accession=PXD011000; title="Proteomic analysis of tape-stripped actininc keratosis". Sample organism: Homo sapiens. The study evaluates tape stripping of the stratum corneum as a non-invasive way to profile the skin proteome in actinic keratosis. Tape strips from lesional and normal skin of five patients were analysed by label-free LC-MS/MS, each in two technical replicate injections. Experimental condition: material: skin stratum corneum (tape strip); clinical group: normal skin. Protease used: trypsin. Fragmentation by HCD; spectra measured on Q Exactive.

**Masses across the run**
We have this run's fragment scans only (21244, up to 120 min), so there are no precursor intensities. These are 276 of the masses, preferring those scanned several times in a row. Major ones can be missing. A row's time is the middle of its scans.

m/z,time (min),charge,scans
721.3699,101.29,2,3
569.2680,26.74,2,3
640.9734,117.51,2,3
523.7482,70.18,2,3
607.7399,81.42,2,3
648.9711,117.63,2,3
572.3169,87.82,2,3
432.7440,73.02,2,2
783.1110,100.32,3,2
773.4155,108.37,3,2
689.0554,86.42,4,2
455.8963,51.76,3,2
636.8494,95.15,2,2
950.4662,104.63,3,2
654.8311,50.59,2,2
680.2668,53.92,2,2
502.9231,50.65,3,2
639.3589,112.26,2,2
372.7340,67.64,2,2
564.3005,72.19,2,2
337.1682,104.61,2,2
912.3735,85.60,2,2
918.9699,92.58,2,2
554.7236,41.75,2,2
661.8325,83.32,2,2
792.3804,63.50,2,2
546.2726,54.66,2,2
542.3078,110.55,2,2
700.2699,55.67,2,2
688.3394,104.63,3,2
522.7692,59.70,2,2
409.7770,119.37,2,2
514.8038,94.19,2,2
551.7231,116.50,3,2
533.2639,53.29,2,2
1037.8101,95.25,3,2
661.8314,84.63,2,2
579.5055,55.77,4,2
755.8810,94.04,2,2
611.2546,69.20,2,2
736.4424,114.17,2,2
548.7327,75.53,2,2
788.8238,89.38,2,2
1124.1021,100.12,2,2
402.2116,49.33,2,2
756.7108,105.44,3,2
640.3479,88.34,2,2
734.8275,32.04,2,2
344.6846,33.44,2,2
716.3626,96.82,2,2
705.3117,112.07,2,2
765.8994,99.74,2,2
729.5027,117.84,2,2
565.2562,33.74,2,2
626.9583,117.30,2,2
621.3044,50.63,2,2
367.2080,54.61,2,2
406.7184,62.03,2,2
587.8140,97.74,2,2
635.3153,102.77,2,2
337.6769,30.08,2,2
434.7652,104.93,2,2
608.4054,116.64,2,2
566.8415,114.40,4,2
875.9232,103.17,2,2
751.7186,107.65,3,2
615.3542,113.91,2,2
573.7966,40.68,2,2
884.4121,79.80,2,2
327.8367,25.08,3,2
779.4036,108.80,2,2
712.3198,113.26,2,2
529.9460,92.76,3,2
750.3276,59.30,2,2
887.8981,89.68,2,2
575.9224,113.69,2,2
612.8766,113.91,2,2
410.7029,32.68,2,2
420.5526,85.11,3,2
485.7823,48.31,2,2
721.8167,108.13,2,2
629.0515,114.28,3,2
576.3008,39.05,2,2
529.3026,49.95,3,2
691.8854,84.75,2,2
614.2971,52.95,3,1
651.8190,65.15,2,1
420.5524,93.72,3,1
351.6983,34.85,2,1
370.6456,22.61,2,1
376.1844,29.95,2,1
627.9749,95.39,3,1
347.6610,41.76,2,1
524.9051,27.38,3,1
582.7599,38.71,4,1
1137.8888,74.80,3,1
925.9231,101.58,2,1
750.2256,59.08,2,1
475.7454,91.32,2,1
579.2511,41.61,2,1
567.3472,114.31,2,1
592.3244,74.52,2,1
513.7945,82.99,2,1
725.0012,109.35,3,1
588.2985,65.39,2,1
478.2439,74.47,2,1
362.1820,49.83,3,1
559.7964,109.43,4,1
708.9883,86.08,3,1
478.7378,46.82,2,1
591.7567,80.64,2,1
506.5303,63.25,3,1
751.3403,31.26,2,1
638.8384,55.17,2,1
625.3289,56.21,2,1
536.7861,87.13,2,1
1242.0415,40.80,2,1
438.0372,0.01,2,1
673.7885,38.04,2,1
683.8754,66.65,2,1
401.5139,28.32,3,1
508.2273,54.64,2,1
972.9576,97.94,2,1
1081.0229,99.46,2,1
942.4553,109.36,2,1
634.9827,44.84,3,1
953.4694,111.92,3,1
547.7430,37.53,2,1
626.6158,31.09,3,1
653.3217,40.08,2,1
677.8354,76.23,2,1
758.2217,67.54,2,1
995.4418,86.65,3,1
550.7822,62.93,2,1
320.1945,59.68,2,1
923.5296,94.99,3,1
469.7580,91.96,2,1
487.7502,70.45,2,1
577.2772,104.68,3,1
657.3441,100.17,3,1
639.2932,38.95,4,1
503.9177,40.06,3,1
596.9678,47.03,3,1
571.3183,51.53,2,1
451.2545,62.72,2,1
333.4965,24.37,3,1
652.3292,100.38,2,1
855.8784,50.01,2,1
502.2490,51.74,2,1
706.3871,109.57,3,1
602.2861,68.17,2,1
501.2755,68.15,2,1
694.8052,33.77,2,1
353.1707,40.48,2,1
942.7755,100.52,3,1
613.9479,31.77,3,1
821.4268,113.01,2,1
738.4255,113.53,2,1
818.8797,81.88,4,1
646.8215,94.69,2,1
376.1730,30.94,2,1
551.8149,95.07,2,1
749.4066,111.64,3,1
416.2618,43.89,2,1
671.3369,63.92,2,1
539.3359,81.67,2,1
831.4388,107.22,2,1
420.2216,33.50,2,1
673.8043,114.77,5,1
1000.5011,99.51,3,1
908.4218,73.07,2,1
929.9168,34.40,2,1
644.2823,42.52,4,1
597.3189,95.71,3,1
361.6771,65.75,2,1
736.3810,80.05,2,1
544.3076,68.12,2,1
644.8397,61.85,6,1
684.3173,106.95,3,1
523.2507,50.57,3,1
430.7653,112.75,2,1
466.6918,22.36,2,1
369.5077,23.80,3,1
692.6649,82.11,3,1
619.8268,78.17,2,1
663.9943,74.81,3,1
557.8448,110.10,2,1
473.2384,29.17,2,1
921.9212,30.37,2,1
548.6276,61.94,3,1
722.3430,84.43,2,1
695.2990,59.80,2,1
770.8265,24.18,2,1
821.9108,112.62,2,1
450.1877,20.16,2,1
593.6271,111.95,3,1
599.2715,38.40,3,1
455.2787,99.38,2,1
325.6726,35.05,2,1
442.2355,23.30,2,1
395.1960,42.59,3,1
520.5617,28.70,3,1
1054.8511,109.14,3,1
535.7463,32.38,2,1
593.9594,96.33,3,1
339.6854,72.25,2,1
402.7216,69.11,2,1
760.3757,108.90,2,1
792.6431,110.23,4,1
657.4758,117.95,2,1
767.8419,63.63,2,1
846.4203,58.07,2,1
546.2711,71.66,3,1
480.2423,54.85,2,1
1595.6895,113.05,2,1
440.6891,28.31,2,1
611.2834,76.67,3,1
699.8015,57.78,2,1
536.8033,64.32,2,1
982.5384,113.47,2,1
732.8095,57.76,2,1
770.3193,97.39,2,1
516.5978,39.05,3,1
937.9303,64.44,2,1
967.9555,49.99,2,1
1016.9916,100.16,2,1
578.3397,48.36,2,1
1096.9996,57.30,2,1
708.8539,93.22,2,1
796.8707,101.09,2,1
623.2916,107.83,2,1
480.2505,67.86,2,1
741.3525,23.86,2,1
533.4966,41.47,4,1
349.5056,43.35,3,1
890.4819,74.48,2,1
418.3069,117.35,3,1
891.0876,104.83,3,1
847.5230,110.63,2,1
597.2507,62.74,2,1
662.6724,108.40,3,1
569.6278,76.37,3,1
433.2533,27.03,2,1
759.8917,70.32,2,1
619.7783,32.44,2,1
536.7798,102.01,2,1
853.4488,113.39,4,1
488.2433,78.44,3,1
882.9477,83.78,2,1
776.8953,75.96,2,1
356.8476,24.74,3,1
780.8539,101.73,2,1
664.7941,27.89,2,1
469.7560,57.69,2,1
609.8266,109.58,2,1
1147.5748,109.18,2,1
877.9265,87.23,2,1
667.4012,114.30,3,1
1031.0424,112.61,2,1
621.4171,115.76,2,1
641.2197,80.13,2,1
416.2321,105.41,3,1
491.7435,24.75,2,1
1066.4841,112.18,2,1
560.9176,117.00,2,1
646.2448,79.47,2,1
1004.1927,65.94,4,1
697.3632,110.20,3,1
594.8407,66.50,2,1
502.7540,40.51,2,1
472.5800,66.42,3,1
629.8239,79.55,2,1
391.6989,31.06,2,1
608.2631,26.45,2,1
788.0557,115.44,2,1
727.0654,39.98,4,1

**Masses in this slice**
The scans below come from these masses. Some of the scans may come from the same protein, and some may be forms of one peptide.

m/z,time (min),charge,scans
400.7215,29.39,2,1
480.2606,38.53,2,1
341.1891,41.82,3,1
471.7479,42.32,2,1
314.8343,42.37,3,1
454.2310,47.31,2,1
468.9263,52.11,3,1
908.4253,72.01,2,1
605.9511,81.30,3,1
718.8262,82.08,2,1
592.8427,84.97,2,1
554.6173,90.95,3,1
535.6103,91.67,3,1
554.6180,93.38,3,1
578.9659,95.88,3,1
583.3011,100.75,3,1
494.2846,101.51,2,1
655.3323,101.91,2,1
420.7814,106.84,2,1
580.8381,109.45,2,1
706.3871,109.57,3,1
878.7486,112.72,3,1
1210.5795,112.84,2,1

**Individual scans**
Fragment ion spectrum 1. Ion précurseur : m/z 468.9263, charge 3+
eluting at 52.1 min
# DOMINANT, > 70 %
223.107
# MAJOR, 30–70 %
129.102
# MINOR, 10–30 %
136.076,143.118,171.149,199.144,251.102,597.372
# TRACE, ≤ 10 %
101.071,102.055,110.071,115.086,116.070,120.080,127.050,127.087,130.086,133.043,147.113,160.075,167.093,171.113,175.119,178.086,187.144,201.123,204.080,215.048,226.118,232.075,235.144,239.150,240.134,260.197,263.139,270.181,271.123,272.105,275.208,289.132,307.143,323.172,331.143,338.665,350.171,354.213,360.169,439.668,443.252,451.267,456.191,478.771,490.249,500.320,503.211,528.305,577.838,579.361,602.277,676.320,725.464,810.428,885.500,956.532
Fragment assignments:
147.11 y1 +K
275.21 y2 +K
500.32 y4 +PQ
597.37 y5 +P
725.46 y6 +K
885.50 y7 +C(+57.02)
443.25 y7^2
956.53 y8 +A
478.77 y8^2
528.31 y9^2 +V
577.84 y10^2 +V
251.10 b2 +SY
350.17 b3 +V
129.10 y1-H2O
130.09 y1-NH3
223.11 a2
143.12 int(VA-CO)
171.11 int(VA)
171.15 int(VV-CO)
199.14 int(VV)
204.08 int(AC(+57.02)-CO)
226.12 int(PQ)
232.08 int(AC(+57.02))
235.14 int(YV-CO)
263.14 int(YV)
270.18 int(VVA)
289.13 int(C(+57.02)K)
323.17 int(PPQ)
331.14 int(VAC(+57.02))
354.21 int(PQK)
360.17 int(AC(+57.02)K)
451.27 int(KPPQ)
101.07 imm. Q
133.04 imm. C(cam)
136.08 imm. Y
Match: SYVVAC(+57.02)KPPQKK (high, 99%)
Protein: Ribonuclease 7 (RNASE7, Q9H1E1)

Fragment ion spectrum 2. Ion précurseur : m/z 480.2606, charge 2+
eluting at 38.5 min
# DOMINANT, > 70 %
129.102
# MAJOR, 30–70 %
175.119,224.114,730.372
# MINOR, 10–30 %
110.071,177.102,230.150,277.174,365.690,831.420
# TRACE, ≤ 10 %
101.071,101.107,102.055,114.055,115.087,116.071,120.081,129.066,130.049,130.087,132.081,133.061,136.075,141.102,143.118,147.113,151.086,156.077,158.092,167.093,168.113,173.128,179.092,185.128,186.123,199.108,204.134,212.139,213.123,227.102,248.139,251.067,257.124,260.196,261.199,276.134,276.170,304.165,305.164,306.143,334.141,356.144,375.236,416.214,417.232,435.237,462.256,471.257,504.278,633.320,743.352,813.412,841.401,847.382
Fragment assignments:
175.12 y1 +R
276.17 y2 +T
375.24 y3 +V
504.28 y4 +E
633.32 y5 +E
730.37 y6 +P
365.69 y6^2
831.42 y7 +T
416.21 y7^2
230.15 b2 +KT
158.09 y1-NH3
813.41 y7-H2O
212.14 b2-H2O
213.12 b2-NH3
101.11 a1
471.26 p-H2O^2
356.14 int(PEE)
102.06 imm. E
Match: KTPEEVTR (high, 99%)
Protein: Arginase-1 (ARG1, P05089)

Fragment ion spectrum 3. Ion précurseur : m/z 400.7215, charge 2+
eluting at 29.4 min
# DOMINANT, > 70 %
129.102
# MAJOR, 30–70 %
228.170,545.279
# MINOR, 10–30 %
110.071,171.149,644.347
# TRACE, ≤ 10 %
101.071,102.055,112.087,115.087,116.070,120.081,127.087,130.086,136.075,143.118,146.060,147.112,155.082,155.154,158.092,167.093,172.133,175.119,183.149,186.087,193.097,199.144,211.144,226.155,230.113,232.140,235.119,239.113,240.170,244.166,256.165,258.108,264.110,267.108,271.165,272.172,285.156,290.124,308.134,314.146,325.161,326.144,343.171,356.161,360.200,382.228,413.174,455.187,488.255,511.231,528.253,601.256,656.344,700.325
Fragment assignments:
175.12 y1 +R
232.14 y2 +G
360.20 y3 +Q
488.26 y4 +Q
545.28 y5 +G
644.35 y6 +V
256.17 b2 +(+57.02)-VV
158.09 y1-NH3
343.17 y3-NH3
528.25 y5-NH3
129.10 a1
228.17 a2
186.09 int(GQ)
285.16 int(VGQ)
314.15 int(GQQ)
101.07 imm. Q
112.09 imm. R-NH3
Match: (+57.02)-VVGQQGR (fairly high, 85%)
Protein: Tripeptidyl-peptidase 1 (TPP1, O14773)

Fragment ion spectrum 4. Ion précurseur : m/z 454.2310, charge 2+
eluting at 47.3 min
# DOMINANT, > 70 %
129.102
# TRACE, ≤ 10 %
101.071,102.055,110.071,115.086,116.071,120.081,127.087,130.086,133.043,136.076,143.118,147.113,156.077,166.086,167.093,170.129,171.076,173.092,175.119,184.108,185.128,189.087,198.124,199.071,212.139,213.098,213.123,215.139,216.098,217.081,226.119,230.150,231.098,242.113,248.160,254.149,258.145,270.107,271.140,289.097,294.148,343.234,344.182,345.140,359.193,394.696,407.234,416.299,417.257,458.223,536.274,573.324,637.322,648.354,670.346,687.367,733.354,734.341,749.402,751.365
Fragment assignments:
147.11 y1 +K
294.15 y2 +M(+15.99)
407.23 y3 +L
536.27 y4 +E
637.32 y5 +T
751.37 y6 +N
271.14 b2 +(+57.02)-VN
130.09 y1-NH3
230.15 y2-CH4SO
343.23 y3-CH4SO
573.32 y5-CH4SO
687.37 y6-CH4SO
733.35 y6-H2O
734.34 y6-NH3
129.10 a1
216.10 int(NT)
231.10 int(TE)
344.18 int(TEL)
345.14 int(NTE)
458.22 int(NTEL)
102.06 imm. E
Match: (+57.02)-VNTELM(+15.99)K (fairly high, 90%)
Protein: Tripeptidyl-peptidase 1 (TPP1, O14773)

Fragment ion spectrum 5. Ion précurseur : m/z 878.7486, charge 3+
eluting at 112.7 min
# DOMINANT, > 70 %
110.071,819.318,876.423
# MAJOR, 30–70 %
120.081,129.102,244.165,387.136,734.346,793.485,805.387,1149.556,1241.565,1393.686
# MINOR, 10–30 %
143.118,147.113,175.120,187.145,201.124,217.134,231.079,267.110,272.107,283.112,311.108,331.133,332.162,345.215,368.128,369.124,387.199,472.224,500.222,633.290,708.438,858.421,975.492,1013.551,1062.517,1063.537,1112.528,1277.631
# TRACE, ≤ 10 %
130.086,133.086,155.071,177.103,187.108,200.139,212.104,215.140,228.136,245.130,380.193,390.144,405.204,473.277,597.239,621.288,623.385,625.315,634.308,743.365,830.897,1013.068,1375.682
Fragment assignments:
147.11 y1 +K
244.17 y2 +P
345.22 y3 +T
473.28 y4 +Q
633.29 y5 +C(+57.02)
734.35 y6 +T
805.39 y7 +A
876.42 y8 +A
975.49 y9 +V
1062.52 y10 +S
1149.56 y11 +S
1393.69 y13 +PF
272.11 b2 +C(+39.99)K
387.14 b3 +D
500.22 b4 +L
1112.53 b9
1241.57 b10 +E
621.29 b10^2
129.10 y1-H2O
130.09 y1-NH3
228.14 y4-H2O^2
858.42 y8-H2O
1375.68 y13-H2O
369.12 b3-H2O
597.24 b5-NH3
472.22 a4
187.11 int(SV)
217.13 int(PF-CO)
245.13 int(PF)
267.11 int(HE)
332.16 int(PFS)
380.19 int(LHE)
390.14 int(TC(+57.02)Q)
110.07 imm. H
120.08 imm. F
Match: C(+39.99)KDLNTFLHEPFSSVAATC(+57.02)QTPK (medium, 75%)
Protein: Ribonuclease 7 (RNASE7, Q9H1E1), if the peptide is right

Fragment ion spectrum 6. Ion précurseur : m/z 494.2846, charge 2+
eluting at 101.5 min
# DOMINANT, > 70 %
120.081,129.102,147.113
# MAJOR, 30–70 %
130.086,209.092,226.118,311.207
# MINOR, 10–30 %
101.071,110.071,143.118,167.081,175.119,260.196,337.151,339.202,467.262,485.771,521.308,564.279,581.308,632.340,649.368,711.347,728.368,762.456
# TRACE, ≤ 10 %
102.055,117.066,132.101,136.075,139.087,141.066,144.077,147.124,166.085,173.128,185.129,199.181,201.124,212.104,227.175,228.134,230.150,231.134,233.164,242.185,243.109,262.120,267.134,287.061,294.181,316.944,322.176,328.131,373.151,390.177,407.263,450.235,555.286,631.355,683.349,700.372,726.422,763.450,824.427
Fragment assignments:
147.11 y1 +K
260.20 y2 +L
407.26 y3 +F
521.31 y4 +N
649.37 y5 +Q
762.46 y6 +L
226.12 b2 +KD(-18.01)
339.20 b3 +L
467.26 b4 +Q
581.31 b5 +N
728.37 b6 +F
129.10 y1-H2O
130.09 y1-NH3
242.19 y2-H2O
632.34 y5-NH3
209.09 b2-NH3
322.18 b3-NH3
450.24 b4-NH3
564.28 b5-NH3
711.35 b6-NH3
824.43 b7-NH3
311.21 a3
700.37 a6
485.77 p-NH3^2
243.11 int(QN)
262.12 int(NF)
390.18 int(QNF)
101.07 imm. Q
120.08 imm. F
Match: KD(-18.01)LQNFLK (fairly high, 90%)
Protein: Protein S100-A9 (S100A9, P06702)

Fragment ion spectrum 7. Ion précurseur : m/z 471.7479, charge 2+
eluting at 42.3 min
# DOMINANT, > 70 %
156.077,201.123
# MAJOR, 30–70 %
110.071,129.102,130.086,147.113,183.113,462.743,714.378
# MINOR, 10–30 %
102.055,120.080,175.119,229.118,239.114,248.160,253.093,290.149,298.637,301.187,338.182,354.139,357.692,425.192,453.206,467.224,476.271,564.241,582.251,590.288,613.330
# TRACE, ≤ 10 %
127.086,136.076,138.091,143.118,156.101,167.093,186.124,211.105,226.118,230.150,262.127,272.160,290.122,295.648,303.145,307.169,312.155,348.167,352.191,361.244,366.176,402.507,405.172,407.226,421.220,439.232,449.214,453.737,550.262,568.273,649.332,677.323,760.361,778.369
Fragment assignments:
147.11 y1 +K
248.16 y2 +T
361.24 y3 +I
476.27 y4 +D
613.33 y5 +H
307.17 y5^2
714.38 y6 +T
357.69 y6^2
407.23 y7^2 +V
229.12 b2 +EV
467.22 b4 +TH
582.25 b5 +D
348.17 b6^2 +I
129.10 y1-H2O
130.09 y1-NH3
230.15 y2-H2O
211.11 b2-H2O
312.16 b3-H2O
449.21 b4-H2O
564.24 b5-H2O
677.32 b6-H2O
778.37 b7-H2O
102.06 a1
201.12 a2
439.23 a4
462.74 p-H2O^2
239.11 int(TH)
253.09 int(HD)
338.18 int(VTH)
354.14 int(THD)
366.18 int(HDI)
453.21 int(VTHD)
110.07 imm. H
Match: EVTHDITK (high, 99%)
Protein: Catalase (CAT, P04040)

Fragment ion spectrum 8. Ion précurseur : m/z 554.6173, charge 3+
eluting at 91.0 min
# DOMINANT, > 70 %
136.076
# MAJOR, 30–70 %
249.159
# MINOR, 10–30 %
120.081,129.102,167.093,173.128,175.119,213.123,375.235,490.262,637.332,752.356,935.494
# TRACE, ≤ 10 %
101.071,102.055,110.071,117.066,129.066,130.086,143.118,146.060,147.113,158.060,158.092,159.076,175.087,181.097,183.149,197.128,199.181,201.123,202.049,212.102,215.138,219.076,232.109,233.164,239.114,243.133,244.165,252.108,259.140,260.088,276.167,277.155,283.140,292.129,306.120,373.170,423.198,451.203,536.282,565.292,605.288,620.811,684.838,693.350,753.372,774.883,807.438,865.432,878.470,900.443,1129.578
Fragment assignments:
175.12 y1 +R
276.17 y2 +T
375.24 y3 +V
490.26 y4 +D
637.33 y5 +F
807.44 y7 +GL
878.47 y8 +A
935.49 y9 +G
1129.58 y10 +H(+57.02)
565.29 y10^2
693.35 y12^2 +QQ
774.88 y13^2 +Y
277.16 b2 +LY
158.09 y1-NH3
620.81 y11-NH3^2
684.84 b12-H2O^2
249.16 a2
129.07 int(GA)
173.13 int(VT-CO)
201.12 int(VT)
252.11 int(H(+57.02)G)
292.13 int(YQ)
451.20 int(QQH(+57.02))
101.07 imm. Q
110.07 imm. H
120.08 imm. F
136.08 imm. Y
Match: LYQQH(+57.02)GAGLFDVTR (fairly high, 90%)
Protein: Tripeptidyl-peptidase 1 (TPP1, O14773)

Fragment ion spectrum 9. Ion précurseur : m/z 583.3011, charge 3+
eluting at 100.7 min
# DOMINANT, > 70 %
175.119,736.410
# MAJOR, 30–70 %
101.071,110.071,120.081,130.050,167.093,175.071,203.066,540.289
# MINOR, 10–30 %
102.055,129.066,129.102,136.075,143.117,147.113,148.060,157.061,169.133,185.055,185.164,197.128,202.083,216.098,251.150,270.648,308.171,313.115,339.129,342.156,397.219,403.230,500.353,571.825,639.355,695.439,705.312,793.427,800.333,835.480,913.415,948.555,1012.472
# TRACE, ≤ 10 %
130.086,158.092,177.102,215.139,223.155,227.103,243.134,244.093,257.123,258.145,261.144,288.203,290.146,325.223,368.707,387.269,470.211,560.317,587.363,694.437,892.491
Fragment assignments:
175.12 y1 +R
290.15 y2 +D
403.23 y3 +L
540.29 y4 +H
270.65 y4^2
639.36 y5 +V
736.41 y6 +P
368.71 y6^2
835.48 y7 +V
948.56 y8 +L
571.83 y9^2 +H(+57.02)
203.07 b2 +DS
800.33 b6
913.42 b7 +L
158.09 y1-NH3
185.06 b2-H2O
313.12 b3-H2O
175.07 a2
169.13 int(VP-CO)
197.13 int(VP)
216.10 int(SQ)
223.16 int(HL-CO)
251.15 int(HL)
257.12 int(QQ)
308.17 int(H(+57.02)L)
342.16 int(FH(+57.02))
470.21 int(QFH(+57.02))
101.07 imm. Q
110.07 imm. H
120.08 imm. F
Match: DSQQFH(+57.02)LVPVHLDR (fairly high, 90%)
Protein: Ribonuclease 7 (RNASE7, Q9H1E1)

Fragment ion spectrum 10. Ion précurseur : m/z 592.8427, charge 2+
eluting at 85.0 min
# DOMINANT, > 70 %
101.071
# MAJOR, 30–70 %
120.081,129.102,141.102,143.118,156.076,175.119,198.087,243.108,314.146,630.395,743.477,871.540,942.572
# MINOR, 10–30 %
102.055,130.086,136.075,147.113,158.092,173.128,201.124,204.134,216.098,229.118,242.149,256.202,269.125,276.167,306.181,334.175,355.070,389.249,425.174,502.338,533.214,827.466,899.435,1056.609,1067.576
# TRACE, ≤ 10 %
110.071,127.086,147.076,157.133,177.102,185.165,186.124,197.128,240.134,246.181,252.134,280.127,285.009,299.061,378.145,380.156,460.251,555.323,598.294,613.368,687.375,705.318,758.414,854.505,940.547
Fragment assignments:
175.12 y1 +R
276.17 y2 +T
389.25 y3 +L
502.34 y4 +I
630.40 y5 +Q
743.48 y6 +I
871.54 y7 +Q
942.57 y8 +A
1056.61 y9 +N
243.11 b2 +(+57.02)-AN
314.15 b3 +A
158.09 y1-NH3
613.37 y5-NH3
854.51 y7-NH3
425.17 b4-NH3
101.07 a1
Match: (+57.02)-ANAQIQILTR (fairly high, 85%)
Protein: C-type lectin domain family 4 member K (CD207, Q9UJ71)

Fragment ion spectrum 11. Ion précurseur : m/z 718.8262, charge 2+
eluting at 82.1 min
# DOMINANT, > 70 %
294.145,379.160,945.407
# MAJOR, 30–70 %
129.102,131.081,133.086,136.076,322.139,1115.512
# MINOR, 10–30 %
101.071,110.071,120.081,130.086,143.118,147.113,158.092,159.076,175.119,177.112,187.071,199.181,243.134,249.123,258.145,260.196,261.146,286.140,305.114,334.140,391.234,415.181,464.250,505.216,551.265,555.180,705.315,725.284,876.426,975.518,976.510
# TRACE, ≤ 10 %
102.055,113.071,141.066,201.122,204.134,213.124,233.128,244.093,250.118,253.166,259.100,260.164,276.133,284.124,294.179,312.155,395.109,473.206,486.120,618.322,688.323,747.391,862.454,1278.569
Fragment assignments:
147.11 y1 +K
294.18 y2 +F
391.23 y3 +P
551.27 y4 +C(+57.02)
688.32 y5 +H
945.41 y7 +PC(+57.02)
473.21 y7^2
1115.51 y9 +GL
1278.57 y10 +Y
159.08 b1 +(+57.02)-T
322.14 b2 +Y
379.16 b3 +G
129.10 y1-H2O
130.09 y1-NH3
131.08 a1
294.15 a2
555.18 int(PC(+57.02)HC(+57.02))
110.07 imm. H
120.08 imm. F
136.08 imm. Y
Match: (+57.02)-TYGLPC(+57.02)HC(+57.02)PFK (medium, 75%)
Protein: Ganglioside GM2 activator (GM2A, P17900), if the peptide is right

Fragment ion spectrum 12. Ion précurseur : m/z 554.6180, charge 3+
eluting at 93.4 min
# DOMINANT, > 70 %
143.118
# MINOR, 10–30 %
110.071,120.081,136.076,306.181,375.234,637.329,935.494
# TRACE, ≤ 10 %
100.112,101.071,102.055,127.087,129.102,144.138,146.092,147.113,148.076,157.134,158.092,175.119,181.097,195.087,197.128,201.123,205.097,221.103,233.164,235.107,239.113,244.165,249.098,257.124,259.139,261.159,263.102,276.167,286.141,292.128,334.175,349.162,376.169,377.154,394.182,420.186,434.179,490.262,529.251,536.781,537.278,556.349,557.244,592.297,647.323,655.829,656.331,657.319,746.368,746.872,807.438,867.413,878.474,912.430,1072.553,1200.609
Same precursor as scan 8, but 2 min later. A modification may sit on another residue here, which would move the fragments between the two sites. Recurring here: scan 8's y1, y2, y3, y4, y5, y7, y8 and y9.
Fragment assignments:
175.12 y1 +R
276.17 y2 +T
375.23 y3 +V
490.26 y4 +D
637.33 y5 +F
807.44 y7 +GL
878.47 y8 +A
935.49 y9 +G
1072.55 y10 +H
536.78 y10^2
1200.61 y11 +Q
746.37 y13^2 +YQ
334.18 b2 +(+57.02)-LY
912.43 b8
158.09 y1-NH3
259.14 y2-NH3
592.30 y11-NH3^2
655.83 y12-H2O^2
656.33 y12-NH3^2
143.12 a1
306.18 a2
195.09 int(HG)
201.12 int(VT)
233.16 int(LF-CO)
235.11 int(FD-CO)
257.12 int(QQ)
261.16 int(LF)
263.10 int(FD)
292.13 int(YQ)
394.18 int(QQH)
420.19 int(YQQ)
557.24 int(YQQH)
101.07 imm. Q
110.07 imm. H
120.08 imm. F
136.08 imm. Y
746.87 y13^2 isotope
Match: (+57.02)-LYQQHGAGLFDVTR (fairly high, 85%)
Protein: Tripeptidyl-peptidase 1 (TPP1, O14773)

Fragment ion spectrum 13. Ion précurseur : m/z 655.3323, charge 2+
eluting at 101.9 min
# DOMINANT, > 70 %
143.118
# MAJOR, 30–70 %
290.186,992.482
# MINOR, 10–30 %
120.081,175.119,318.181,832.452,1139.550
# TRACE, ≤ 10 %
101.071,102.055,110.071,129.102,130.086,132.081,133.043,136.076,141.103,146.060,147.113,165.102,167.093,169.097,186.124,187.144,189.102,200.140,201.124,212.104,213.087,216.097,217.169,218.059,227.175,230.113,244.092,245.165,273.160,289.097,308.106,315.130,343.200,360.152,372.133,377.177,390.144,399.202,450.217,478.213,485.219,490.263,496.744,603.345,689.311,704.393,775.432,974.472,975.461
Fragment assignments:
175.12 y1 +R
377.18 y3 +SD
490.26 y4 +I
603.35 y5 +L
704.39 y6 +T
775.43 y7 +A
832.45 y8 +G
992.48 y9 +C(+57.02)
496.74 y9^2
1139.55 y10 +F
318.18 b2 +(+57.02)-LF
478.21 b3 +C(+57.02)
360.15 y3-NH3
974.47 y9-H2O
975.46 y9-NH3
689.31 b6-H2O
143.12 a1
290.19 a2
450.22 a3
201.12 int(IS)
212.10 int(GAT-H2O)
218.06 int(C(+57.02)G)
227.18 int(LI)
230.11 int(GAT)
289.10 int(C(+57.02)GA)
308.11 int(FC(+57.02))
343.20 int(GATL)
390.14 int(C(+57.02)GAT)
120.08 imm. F
133.04 imm. C(cam)
Match: (+57.02)-LFC(+57.02)GATLISDR (medium, 80%)
Protein: Kallikrein-9 (KLK9, Q9UKQ9), if the peptide is right

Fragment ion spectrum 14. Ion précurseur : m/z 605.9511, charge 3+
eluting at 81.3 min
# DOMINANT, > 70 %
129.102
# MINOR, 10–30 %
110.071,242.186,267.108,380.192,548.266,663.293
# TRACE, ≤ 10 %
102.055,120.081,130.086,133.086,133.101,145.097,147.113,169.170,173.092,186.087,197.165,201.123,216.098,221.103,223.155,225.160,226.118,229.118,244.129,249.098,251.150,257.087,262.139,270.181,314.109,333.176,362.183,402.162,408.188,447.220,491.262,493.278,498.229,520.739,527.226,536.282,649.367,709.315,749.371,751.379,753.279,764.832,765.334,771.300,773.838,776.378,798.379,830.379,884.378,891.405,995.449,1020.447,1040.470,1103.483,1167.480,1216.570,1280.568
Fragment assignments:
147.11 y1 +K
262.14 y2 +D
333.18 y3 +A
447.22 y4 +N
548.27 y5 +T
663.29 y6 +D
776.38 y7 +L
891.41 y8 +D
1020.45 y9 +E
1167.48 y10 +M(+15.99)
1280.57 y11 +I
709.32 y12^2 +H
773.84 y13^2 +E
830.38 y14^2 +I
270.18 b2 +(+57.02)-VI
536.28 b4 +EH
649.37 b5 +I
1040.47 b8 +M(+15.99)ED
520.74 b8^2
130.09 y1-NH3
244.13 y2-H2O
1103.48 y10-CH4SO
1216.57 y11-CH4SO
764.83 y13-H2O^2
798.38 y14-CH4SO^2
129.10 a1
242.19 a2
186.09 int(NA)
201.12 int(DL-CO)
216.10 int(TN)
223.16 int(HI-CO)
229.12 int(DL)
249.10 int(EH-H2O)
251.15 int(HI)
267.11 int(EH)
362.18 int(IEH-H2O)
380.19 int(IEH)
402.16 int(DTNA)
493.28 int(IEHI)
527.23 int(EHIM(+15.99))
102.06 imm. E
110.07 imm. H
765.33 y13-H2O^2 isotope
Match: (+57.02)-VIEHIM(+15.99)EDLDTNADK (fairly high, 85%)
Protein: Protein S100-A9 (S100A9, P06702)

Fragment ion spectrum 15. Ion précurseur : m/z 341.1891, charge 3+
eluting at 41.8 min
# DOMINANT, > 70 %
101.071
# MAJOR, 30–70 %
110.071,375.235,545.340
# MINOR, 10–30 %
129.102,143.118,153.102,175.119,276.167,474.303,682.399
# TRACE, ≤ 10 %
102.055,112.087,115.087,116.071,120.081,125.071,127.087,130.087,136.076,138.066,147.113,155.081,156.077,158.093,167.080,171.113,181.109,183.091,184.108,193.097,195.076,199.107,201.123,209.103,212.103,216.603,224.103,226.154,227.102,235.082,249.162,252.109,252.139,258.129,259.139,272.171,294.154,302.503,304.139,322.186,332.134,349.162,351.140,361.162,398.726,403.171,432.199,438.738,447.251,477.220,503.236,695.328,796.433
Fragment assignments:
175.12 y1 +R
276.17 y2 +T
375.24 y3 +V
474.30 y4 +V
545.34 y5 +A
682.40 y6 +H
398.73 y7^2 +N
447.25 y8^2 +P
477.22 b4
158.09 y1-NH3
259.14 y2-NH3
438.74 y8-NH3^2
101.07 a1
143.12 int(AV-CO)
171.11 int(AV)
181.11 int(HA-CO)
184.11 int(PN-CO)
201.12 int(VT)
209.10 int(HA)
212.10 int(PN)
252.11 int(NH)
349.16 int(PNH)
110.07 imm. H
112.09 imm. R-NH3
Match: (+57.02)-APNHAVVTR (fairly high, 85%)
Protein: Serotransferrin (TF, P02787)

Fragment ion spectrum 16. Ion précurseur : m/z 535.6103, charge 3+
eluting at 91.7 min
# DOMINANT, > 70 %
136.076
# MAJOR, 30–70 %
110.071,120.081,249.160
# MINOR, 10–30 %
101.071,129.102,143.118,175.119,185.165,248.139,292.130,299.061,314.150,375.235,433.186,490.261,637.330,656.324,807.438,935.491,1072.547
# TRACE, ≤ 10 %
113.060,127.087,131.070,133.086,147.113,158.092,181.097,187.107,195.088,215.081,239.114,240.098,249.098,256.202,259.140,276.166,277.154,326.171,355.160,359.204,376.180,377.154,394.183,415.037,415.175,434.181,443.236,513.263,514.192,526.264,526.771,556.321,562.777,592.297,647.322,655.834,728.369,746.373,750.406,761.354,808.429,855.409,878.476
Compared with scan 8, this peptide measures about 57.02 Da lighter. Recurring here: scan 8's y1, y2, y3, y4, y5, y7, y8 and y9. Shifted by that mass, divided by the ion's charge: scan 8's y10 to 1072.55, y13^2 to 746.37.
Fragment assignments:
175.12 y1 +R
276.17 y2 +T
375.24 y3 +V
490.26 y4 +D
637.33 y5 +F
750.41 y6 +L
807.44 y7 +G
878.48 y8 +A
935.49 y9 +G
1072.55 y10 +H
746.37 y13^2 +YQQ
277.15 b2 +LY
855.41 b8
158.09 y1-NH3
592.30 y11-NH3^2
655.83 y12-H2O^2
259.14 b2-H2O
656.32 b12-H2O^2
249.16 a2
195.09 int(HG)
292.13 int(YQ)
394.18 int(QQH)
101.07 imm. Q
110.07 imm. H
120.08 imm. F
136.08 imm. Y
Match: LYQQHGAGLFDVTR (high, 99%)
Protein: Tripeptidyl-peptidase 1 (TPP1, O14773)

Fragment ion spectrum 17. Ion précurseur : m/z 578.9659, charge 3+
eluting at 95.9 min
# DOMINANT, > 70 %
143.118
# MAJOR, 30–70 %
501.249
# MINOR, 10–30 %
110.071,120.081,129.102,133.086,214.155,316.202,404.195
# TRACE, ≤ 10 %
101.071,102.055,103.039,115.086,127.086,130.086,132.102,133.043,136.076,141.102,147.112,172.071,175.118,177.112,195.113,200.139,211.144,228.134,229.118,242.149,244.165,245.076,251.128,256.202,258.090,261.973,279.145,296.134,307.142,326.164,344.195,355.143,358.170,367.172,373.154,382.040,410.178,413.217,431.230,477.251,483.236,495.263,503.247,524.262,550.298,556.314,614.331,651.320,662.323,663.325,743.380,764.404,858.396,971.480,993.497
Fragment assignments:
147.11 y1 +K
307.14 y2 +C(+57.02)
404.20 y3 +P
501.25 y4 +P
251.13 y4^2
614.33 y5 +L
743.38 y6 +E
858.40 y7 +D
971.48 y8 +I
242.15 b2 +(+57.02)-IA
651.32 b6
326.16 b6^2
764.40 b7 +I
129.10 y1-H2O
130.09 y1-NH3
483.24 y4-H2O
143.12 a1
214.16 a2
195.11 int(PP)
200.14 int(NI-CO)
211.14 int(LP)
228.13 int(NI)
229.12 int(ID)
245.08 int(DE)
258.09 int(PC(+57.02))
296.13 int(TGH)
355.14 int(PPC(+57.02))
367.17 int(ATGH)
410.18 int(TGHN)
102.06 imm. E
110.07 imm. H
133.04 imm. C(cam)
Match: (+57.02)-IATGHNIIDELPPC(+57.02)K (medium, 75%)
Protein: Synaptophysin-like protein 1 (SYPL1, Q16563), if the peptide is right

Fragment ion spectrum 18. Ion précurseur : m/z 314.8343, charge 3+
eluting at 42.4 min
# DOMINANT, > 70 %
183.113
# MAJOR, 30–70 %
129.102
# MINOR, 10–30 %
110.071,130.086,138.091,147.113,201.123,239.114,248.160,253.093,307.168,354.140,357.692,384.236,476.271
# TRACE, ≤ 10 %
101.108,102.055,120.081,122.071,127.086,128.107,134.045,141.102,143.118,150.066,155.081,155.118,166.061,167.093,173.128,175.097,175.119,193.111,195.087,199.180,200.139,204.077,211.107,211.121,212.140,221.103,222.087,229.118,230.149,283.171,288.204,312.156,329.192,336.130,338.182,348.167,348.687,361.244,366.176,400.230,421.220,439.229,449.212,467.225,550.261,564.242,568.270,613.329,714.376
The same neutral mass as scan 7, at another charge and at about the same time. The peaks in common include that scan's y1, y2, y3, y4, y5, y5^2, y6 and y6^2.
Fragment assignments:
147.11 y1 +K
248.16 y2 +T
361.24 y3 +I
476.27 y4 +D
613.33 y5 +H
307.17 y5^2
714.38 y6 +T
357.69 y6^2
229.12 b2 +EV
467.23 b4 +TH
129.10 y1-H2O
130.09 y1-NH3
230.15 y2-H2O
348.69 y6-H2O^2
211.11 b2-H2O
312.16 b3-H2O
449.21 b4-H2O
564.24 b5-H2O
102.06 a1
201.12 a2
439.23 a4
336.13 int(THD-H2O)
338.18 int(VTH)
354.14 int(THD)
366.18 int(HDI)
101.11 imm. K
110.07 imm. H
Match: EVTHDITK (high, 99%)
Protein: Catalase (CAT, P04040)

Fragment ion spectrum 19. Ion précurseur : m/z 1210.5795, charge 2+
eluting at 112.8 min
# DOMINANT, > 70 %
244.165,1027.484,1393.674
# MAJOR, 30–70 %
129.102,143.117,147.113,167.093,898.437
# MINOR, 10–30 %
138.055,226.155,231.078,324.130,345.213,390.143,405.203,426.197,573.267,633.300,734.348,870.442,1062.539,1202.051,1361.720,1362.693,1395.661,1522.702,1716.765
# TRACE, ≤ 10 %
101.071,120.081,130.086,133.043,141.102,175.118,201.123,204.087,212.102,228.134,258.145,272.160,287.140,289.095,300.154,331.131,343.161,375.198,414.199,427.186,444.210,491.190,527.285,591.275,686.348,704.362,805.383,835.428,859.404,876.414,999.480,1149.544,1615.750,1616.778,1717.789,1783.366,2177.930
Fragment assignments:
147.11 y1 +K
244.17 y2 +P
345.21 y3 +T
633.30 y5 +C(+57.02)Q
734.35 y6 +T
805.38 y7 +A
876.41 y8 +A
1062.54 y10 +SV
1149.54 y11 +S
1393.67 y13 +PF
1522.70 y14 +E
343.16 b3 +DLN
444.21 b4 +T
591.28 b5 +F
704.36 b6 +L
898.44 b7 +H(+57.02)
1027.48 b8 +E
1615.75 b14
129.10 y1-H2O
130.09 y1-NH3
226.16 y2-H2O
859.40 y8-NH3
426.20 b4-H2O
427.19 b4-NH3
573.27 b5-H2O
686.35 b6-H2O
201.12 a2
870.44 a7
999.48 a8
1202.05 p-NH3^2
228.13 int(LN)
258.15 int(SVA)
289.10 int(C(+57.02)Q)
324.13 int(H(+57.02)E)
390.14 int(TC(+57.02)Q)
491.19 int(TC(+57.02)QT)
101.07 imm. Q
120.08 imm. F
133.04 imm. C(cam)
Match: DLNTFLH(+57.02)EPFSSVAATC(+57.02)QTPK (fairly high, 90%)
Protein: Ribonuclease 7 (RNASE7, Q9H1E1)

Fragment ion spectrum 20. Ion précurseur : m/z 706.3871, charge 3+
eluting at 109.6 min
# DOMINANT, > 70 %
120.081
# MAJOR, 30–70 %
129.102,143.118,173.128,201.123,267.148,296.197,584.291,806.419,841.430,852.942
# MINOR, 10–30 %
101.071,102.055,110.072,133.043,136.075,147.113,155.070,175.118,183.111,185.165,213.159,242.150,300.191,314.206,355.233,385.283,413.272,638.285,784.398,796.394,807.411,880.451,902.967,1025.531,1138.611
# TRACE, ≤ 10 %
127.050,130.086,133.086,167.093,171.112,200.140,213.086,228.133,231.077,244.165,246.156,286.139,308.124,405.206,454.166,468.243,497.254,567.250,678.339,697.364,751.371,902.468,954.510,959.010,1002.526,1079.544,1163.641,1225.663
Fragment assignments:
175.12 y1 +R
246.16 y2 +A
497.25 y4 +GH(+57.02)
584.29 y5 +S
697.36 y6 +I
784.40 y7 +S
841.43 y8 +G
954.51 y9 +I
1025.53 y10 +A
1138.61 y11 +L
1225.66 y12 +S
796.39 y16^2
852.94 y17^2 +L
902.47 y18^2 +V
959.01 y19^2 +L
1002.53 y20^2 +S
201.12 b2 +IS
314.21 b3 +L
413.27 b4 +V
1163.64 b12
567.25 y5-NH3
183.11 b2-H2O
296.20 b3-H2O
173.13 a2
143.12 int(LG-CO)
171.11 int(LG)
185.17 int(LV-CO)
213.16 int(LV)
228.13 int(LGG)
242.15 int(AIG)
300.19 int(SLV)
355.23 int(LAIG)
110.07 imm. H
Match: ISLVLGGDHSLAIGSISGH(+57.02)AR (medium, 75%)
Protein: Arginase-1 (ARG1, P05089), if the peptide is right

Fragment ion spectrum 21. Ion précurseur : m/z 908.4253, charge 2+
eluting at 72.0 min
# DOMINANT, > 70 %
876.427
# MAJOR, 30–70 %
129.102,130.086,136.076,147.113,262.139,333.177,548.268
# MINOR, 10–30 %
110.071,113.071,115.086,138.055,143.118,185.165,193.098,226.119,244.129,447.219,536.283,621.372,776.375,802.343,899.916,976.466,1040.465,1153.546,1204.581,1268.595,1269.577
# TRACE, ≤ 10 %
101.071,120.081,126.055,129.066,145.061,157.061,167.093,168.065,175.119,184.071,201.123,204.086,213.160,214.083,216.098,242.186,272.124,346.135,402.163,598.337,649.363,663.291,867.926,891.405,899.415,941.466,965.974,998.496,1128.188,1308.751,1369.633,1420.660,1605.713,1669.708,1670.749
The same neutral mass as scan 14, in a different charge state, but 9 min earlier. A modification may sit on another residue here, which would move the fragments between the two sites. Recurring here: scan 14's y1, y2, y3, y4, y5, y6, y7 and y8.
Fragment assignments:
147.11 y1 +K
262.14 y2 +D
333.18 y3 +A
447.22 y4 +N
548.27 y5 +T
663.29 y6 +D
776.38 y7 +L
891.41 y8 +D
802.34 y13^2
213.16 b2 +VI
536.28 b4 +EH(+57.02)
649.36 b5 +I
1040.47 b8 +M(+15.99)ED
1153.55 b9 +L
1268.60 b10 +D
1369.63 b11 +T
1669.71 b14 +NAD
129.10 y1-H2O
130.09 y1-NH3
244.13 y2-H2O
976.47 b8-CH4SO
1204.58 b10-CH4SO
185.17 a2
621.37 a5
876.43 p-CH4SO^2
899.42 p-H2O^2
899.92 p-NH3^2
216.10 int(TN)
402.16 int(DTNA)
110.07 imm. H
Match: VIEH(+57.02)IM(+15.99)EDLDTNADK (low, 60%); or VIE(+57.02)HIM(+15.99)EDLDTNADK (very low, 15%)
Protein: Protein S100-A9 (S100A9, P06702), if the peptide is right

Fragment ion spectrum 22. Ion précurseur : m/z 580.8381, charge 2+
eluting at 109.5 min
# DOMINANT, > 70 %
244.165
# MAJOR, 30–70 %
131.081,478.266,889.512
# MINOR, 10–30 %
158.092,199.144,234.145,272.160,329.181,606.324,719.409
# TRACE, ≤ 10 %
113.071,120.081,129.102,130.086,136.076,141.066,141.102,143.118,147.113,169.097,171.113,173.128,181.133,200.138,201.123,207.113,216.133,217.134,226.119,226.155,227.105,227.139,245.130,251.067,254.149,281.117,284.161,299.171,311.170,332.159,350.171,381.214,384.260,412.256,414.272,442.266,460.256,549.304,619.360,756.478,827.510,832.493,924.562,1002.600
Fragment assignments:
147.11 y1 +K
234.15 y2 +S
381.21 y3 +F
478.27 y4 +P
549.30 y5 +A
606.32 y6 +G
719.41 y7 +I
832.49 y8 +I
889.51 y9 +G
1002.60 y10 +I
272.16 b2 +(+57.02)-TI
329.18 b3 +G
442.27 b4 +I
129.10 y1-H2O
130.09 y1-NH3
216.13 y2-H2O
460.26 y4-H2O
254.15 b2-H2O
311.17 b3-H2O
131.08 a1
244.17 a2
414.27 a4
141.10 int(AP-CO)
143.12 int(IG-CO)
169.10 int(AP)
171.11 int(IG)
217.13 int(PF-CO)
226.12 int(GAP)
245.13 int(PF)
332.16 int(PFS)
120.08 imm. F
Match: (+57.02)-TIGIIGAPFSK (fairly high, 85%)
Protein: Arginase-1 (ARG1, P05089)

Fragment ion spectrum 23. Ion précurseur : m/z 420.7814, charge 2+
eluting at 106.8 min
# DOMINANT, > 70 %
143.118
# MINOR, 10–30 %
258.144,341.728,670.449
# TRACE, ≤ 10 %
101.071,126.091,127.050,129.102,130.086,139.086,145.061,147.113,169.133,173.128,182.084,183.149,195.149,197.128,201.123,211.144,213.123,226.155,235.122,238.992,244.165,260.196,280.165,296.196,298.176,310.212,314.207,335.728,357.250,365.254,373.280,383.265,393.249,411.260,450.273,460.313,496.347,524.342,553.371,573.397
Fragment assignments:
147.11 y1 +K
260.20 y2 +L
373.28 y3 +L
460.31 y4 +S
573.40 y5 +L
670.45 y6 +P
335.73 y6^2
129.10 y1-H2O
130.09 y1-NH3
450.27 b4-H2O
143.12 a1
173.13 int(LS-CO)
183.15 int(PL-CO)
201.12 int(LS)
211.14 int(PL)
280.17 int(PLS-H2O)
296.20 int(LSL-H2O)
298.18 int(PLS)
314.21 int(LSL)
411.26 int(PLSL)
524.34 int(PLSLL)
Match: (+57.02)-LPLSLLK (fairly high, 90%)
Protein: Sodium-coupled neutral amino acid transporter 4 (SLC38A4, Q969I6) (or a close relative)

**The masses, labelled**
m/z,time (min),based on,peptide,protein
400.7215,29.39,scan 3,(+57.02)-VVGQQGR,TPP1
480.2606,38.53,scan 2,KTPEEVTR,ARG1
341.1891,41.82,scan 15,(+57.02)-APNHAVVTR,TF
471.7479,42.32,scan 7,EVTHDITK,CAT
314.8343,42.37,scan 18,EVTHDITK,CAT
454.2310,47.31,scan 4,(+57.02)-VNTELM(+15.99)K,TPP1
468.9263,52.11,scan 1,SYVVAC(+57.02)KPPQKK,RNASE7
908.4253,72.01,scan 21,VIEH(+57.02)IM(+15.99)EDLDTNADK (uncertain),"S100A9, if the peptide is right"
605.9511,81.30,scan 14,(+57.02)-VIEHIM(+15.99)EDLDTNADK,S100A9
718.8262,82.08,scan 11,(+57.02)-TYGLPC(+57.02)HC(+57.02)PFK (uncertain),"GM2A, if the peptide is right"
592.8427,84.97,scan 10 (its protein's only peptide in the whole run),(+57.02)-ANAQIQILTR,CD207 (rests on one peptide)
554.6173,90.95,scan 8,LYQQH(+57.02)GAGLFDVTR,TPP1
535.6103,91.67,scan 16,LYQQHGAGLFDVTR,TPP1
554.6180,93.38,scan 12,(+57.02)-LYQQHGAGLFDVTR,TPP1
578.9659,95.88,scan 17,(+57.02)-IATGHNIIDELPPC(+57.02)K (uncertain),"SYPL1, if the peptide is right"
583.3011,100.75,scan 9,DSQQFH(+57.02)LVPVHLDR,RNASE7
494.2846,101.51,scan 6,KD(-18.01)LQNFLK,S100A9
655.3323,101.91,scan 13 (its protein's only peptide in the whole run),(+57.02)-LFC(+57.02)GATLISDR (uncertain),"KLK9, if the peptide is right (rests on one peptide)"
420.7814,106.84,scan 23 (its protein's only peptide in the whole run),(+57.02)-LPLSLLK,SLC38A4 (or a close relative) (rests on one peptide)
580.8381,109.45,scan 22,(+57.02)-TIGIIGAPFSK,ARG1
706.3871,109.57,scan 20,ISLVLGGDHSLAIGSISGH(+57.02)AR (uncertain),"ARG1, if the peptide is right"
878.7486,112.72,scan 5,C(+39.99)KDLNTFLHEPFSSVAATC(+57.02)QTPK (uncertain),"RNASE7, if the peptide is right"
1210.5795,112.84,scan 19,DLNTFLH(+57.02)EPFSSVAATC(+57.02)QTPK,RNASE7

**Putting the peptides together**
- Scans 1, 9 and 19: 3 peptides of Ribonuclease 7 (RNASE7, Q9H1E1). These scans cover residues 67-87 and 129-154 of its 156 residues. Scan 5 may belong here too.
- Scans 2 and 22: 2 peptides of Arginase-1 (ARG1, P05089). These scans cover residues 7-17 and 284-291 of its 322 residues. Scan 20 may belong here too.
- Scans 3, 4, 8, 12 and 16: 3 peptides of Tripeptidyl-peptidase 1 (TPP1, O14773). These scans cover residues 260-266, 340-346 and 507-520 of its 563 residues.
- Scans 6 and 14: 2 peptides of Protein S100-A9 (S100A9, P06702). These scans cover residues 43-50 and 58-72 of its 114 residues. Scan 21 may belong here too.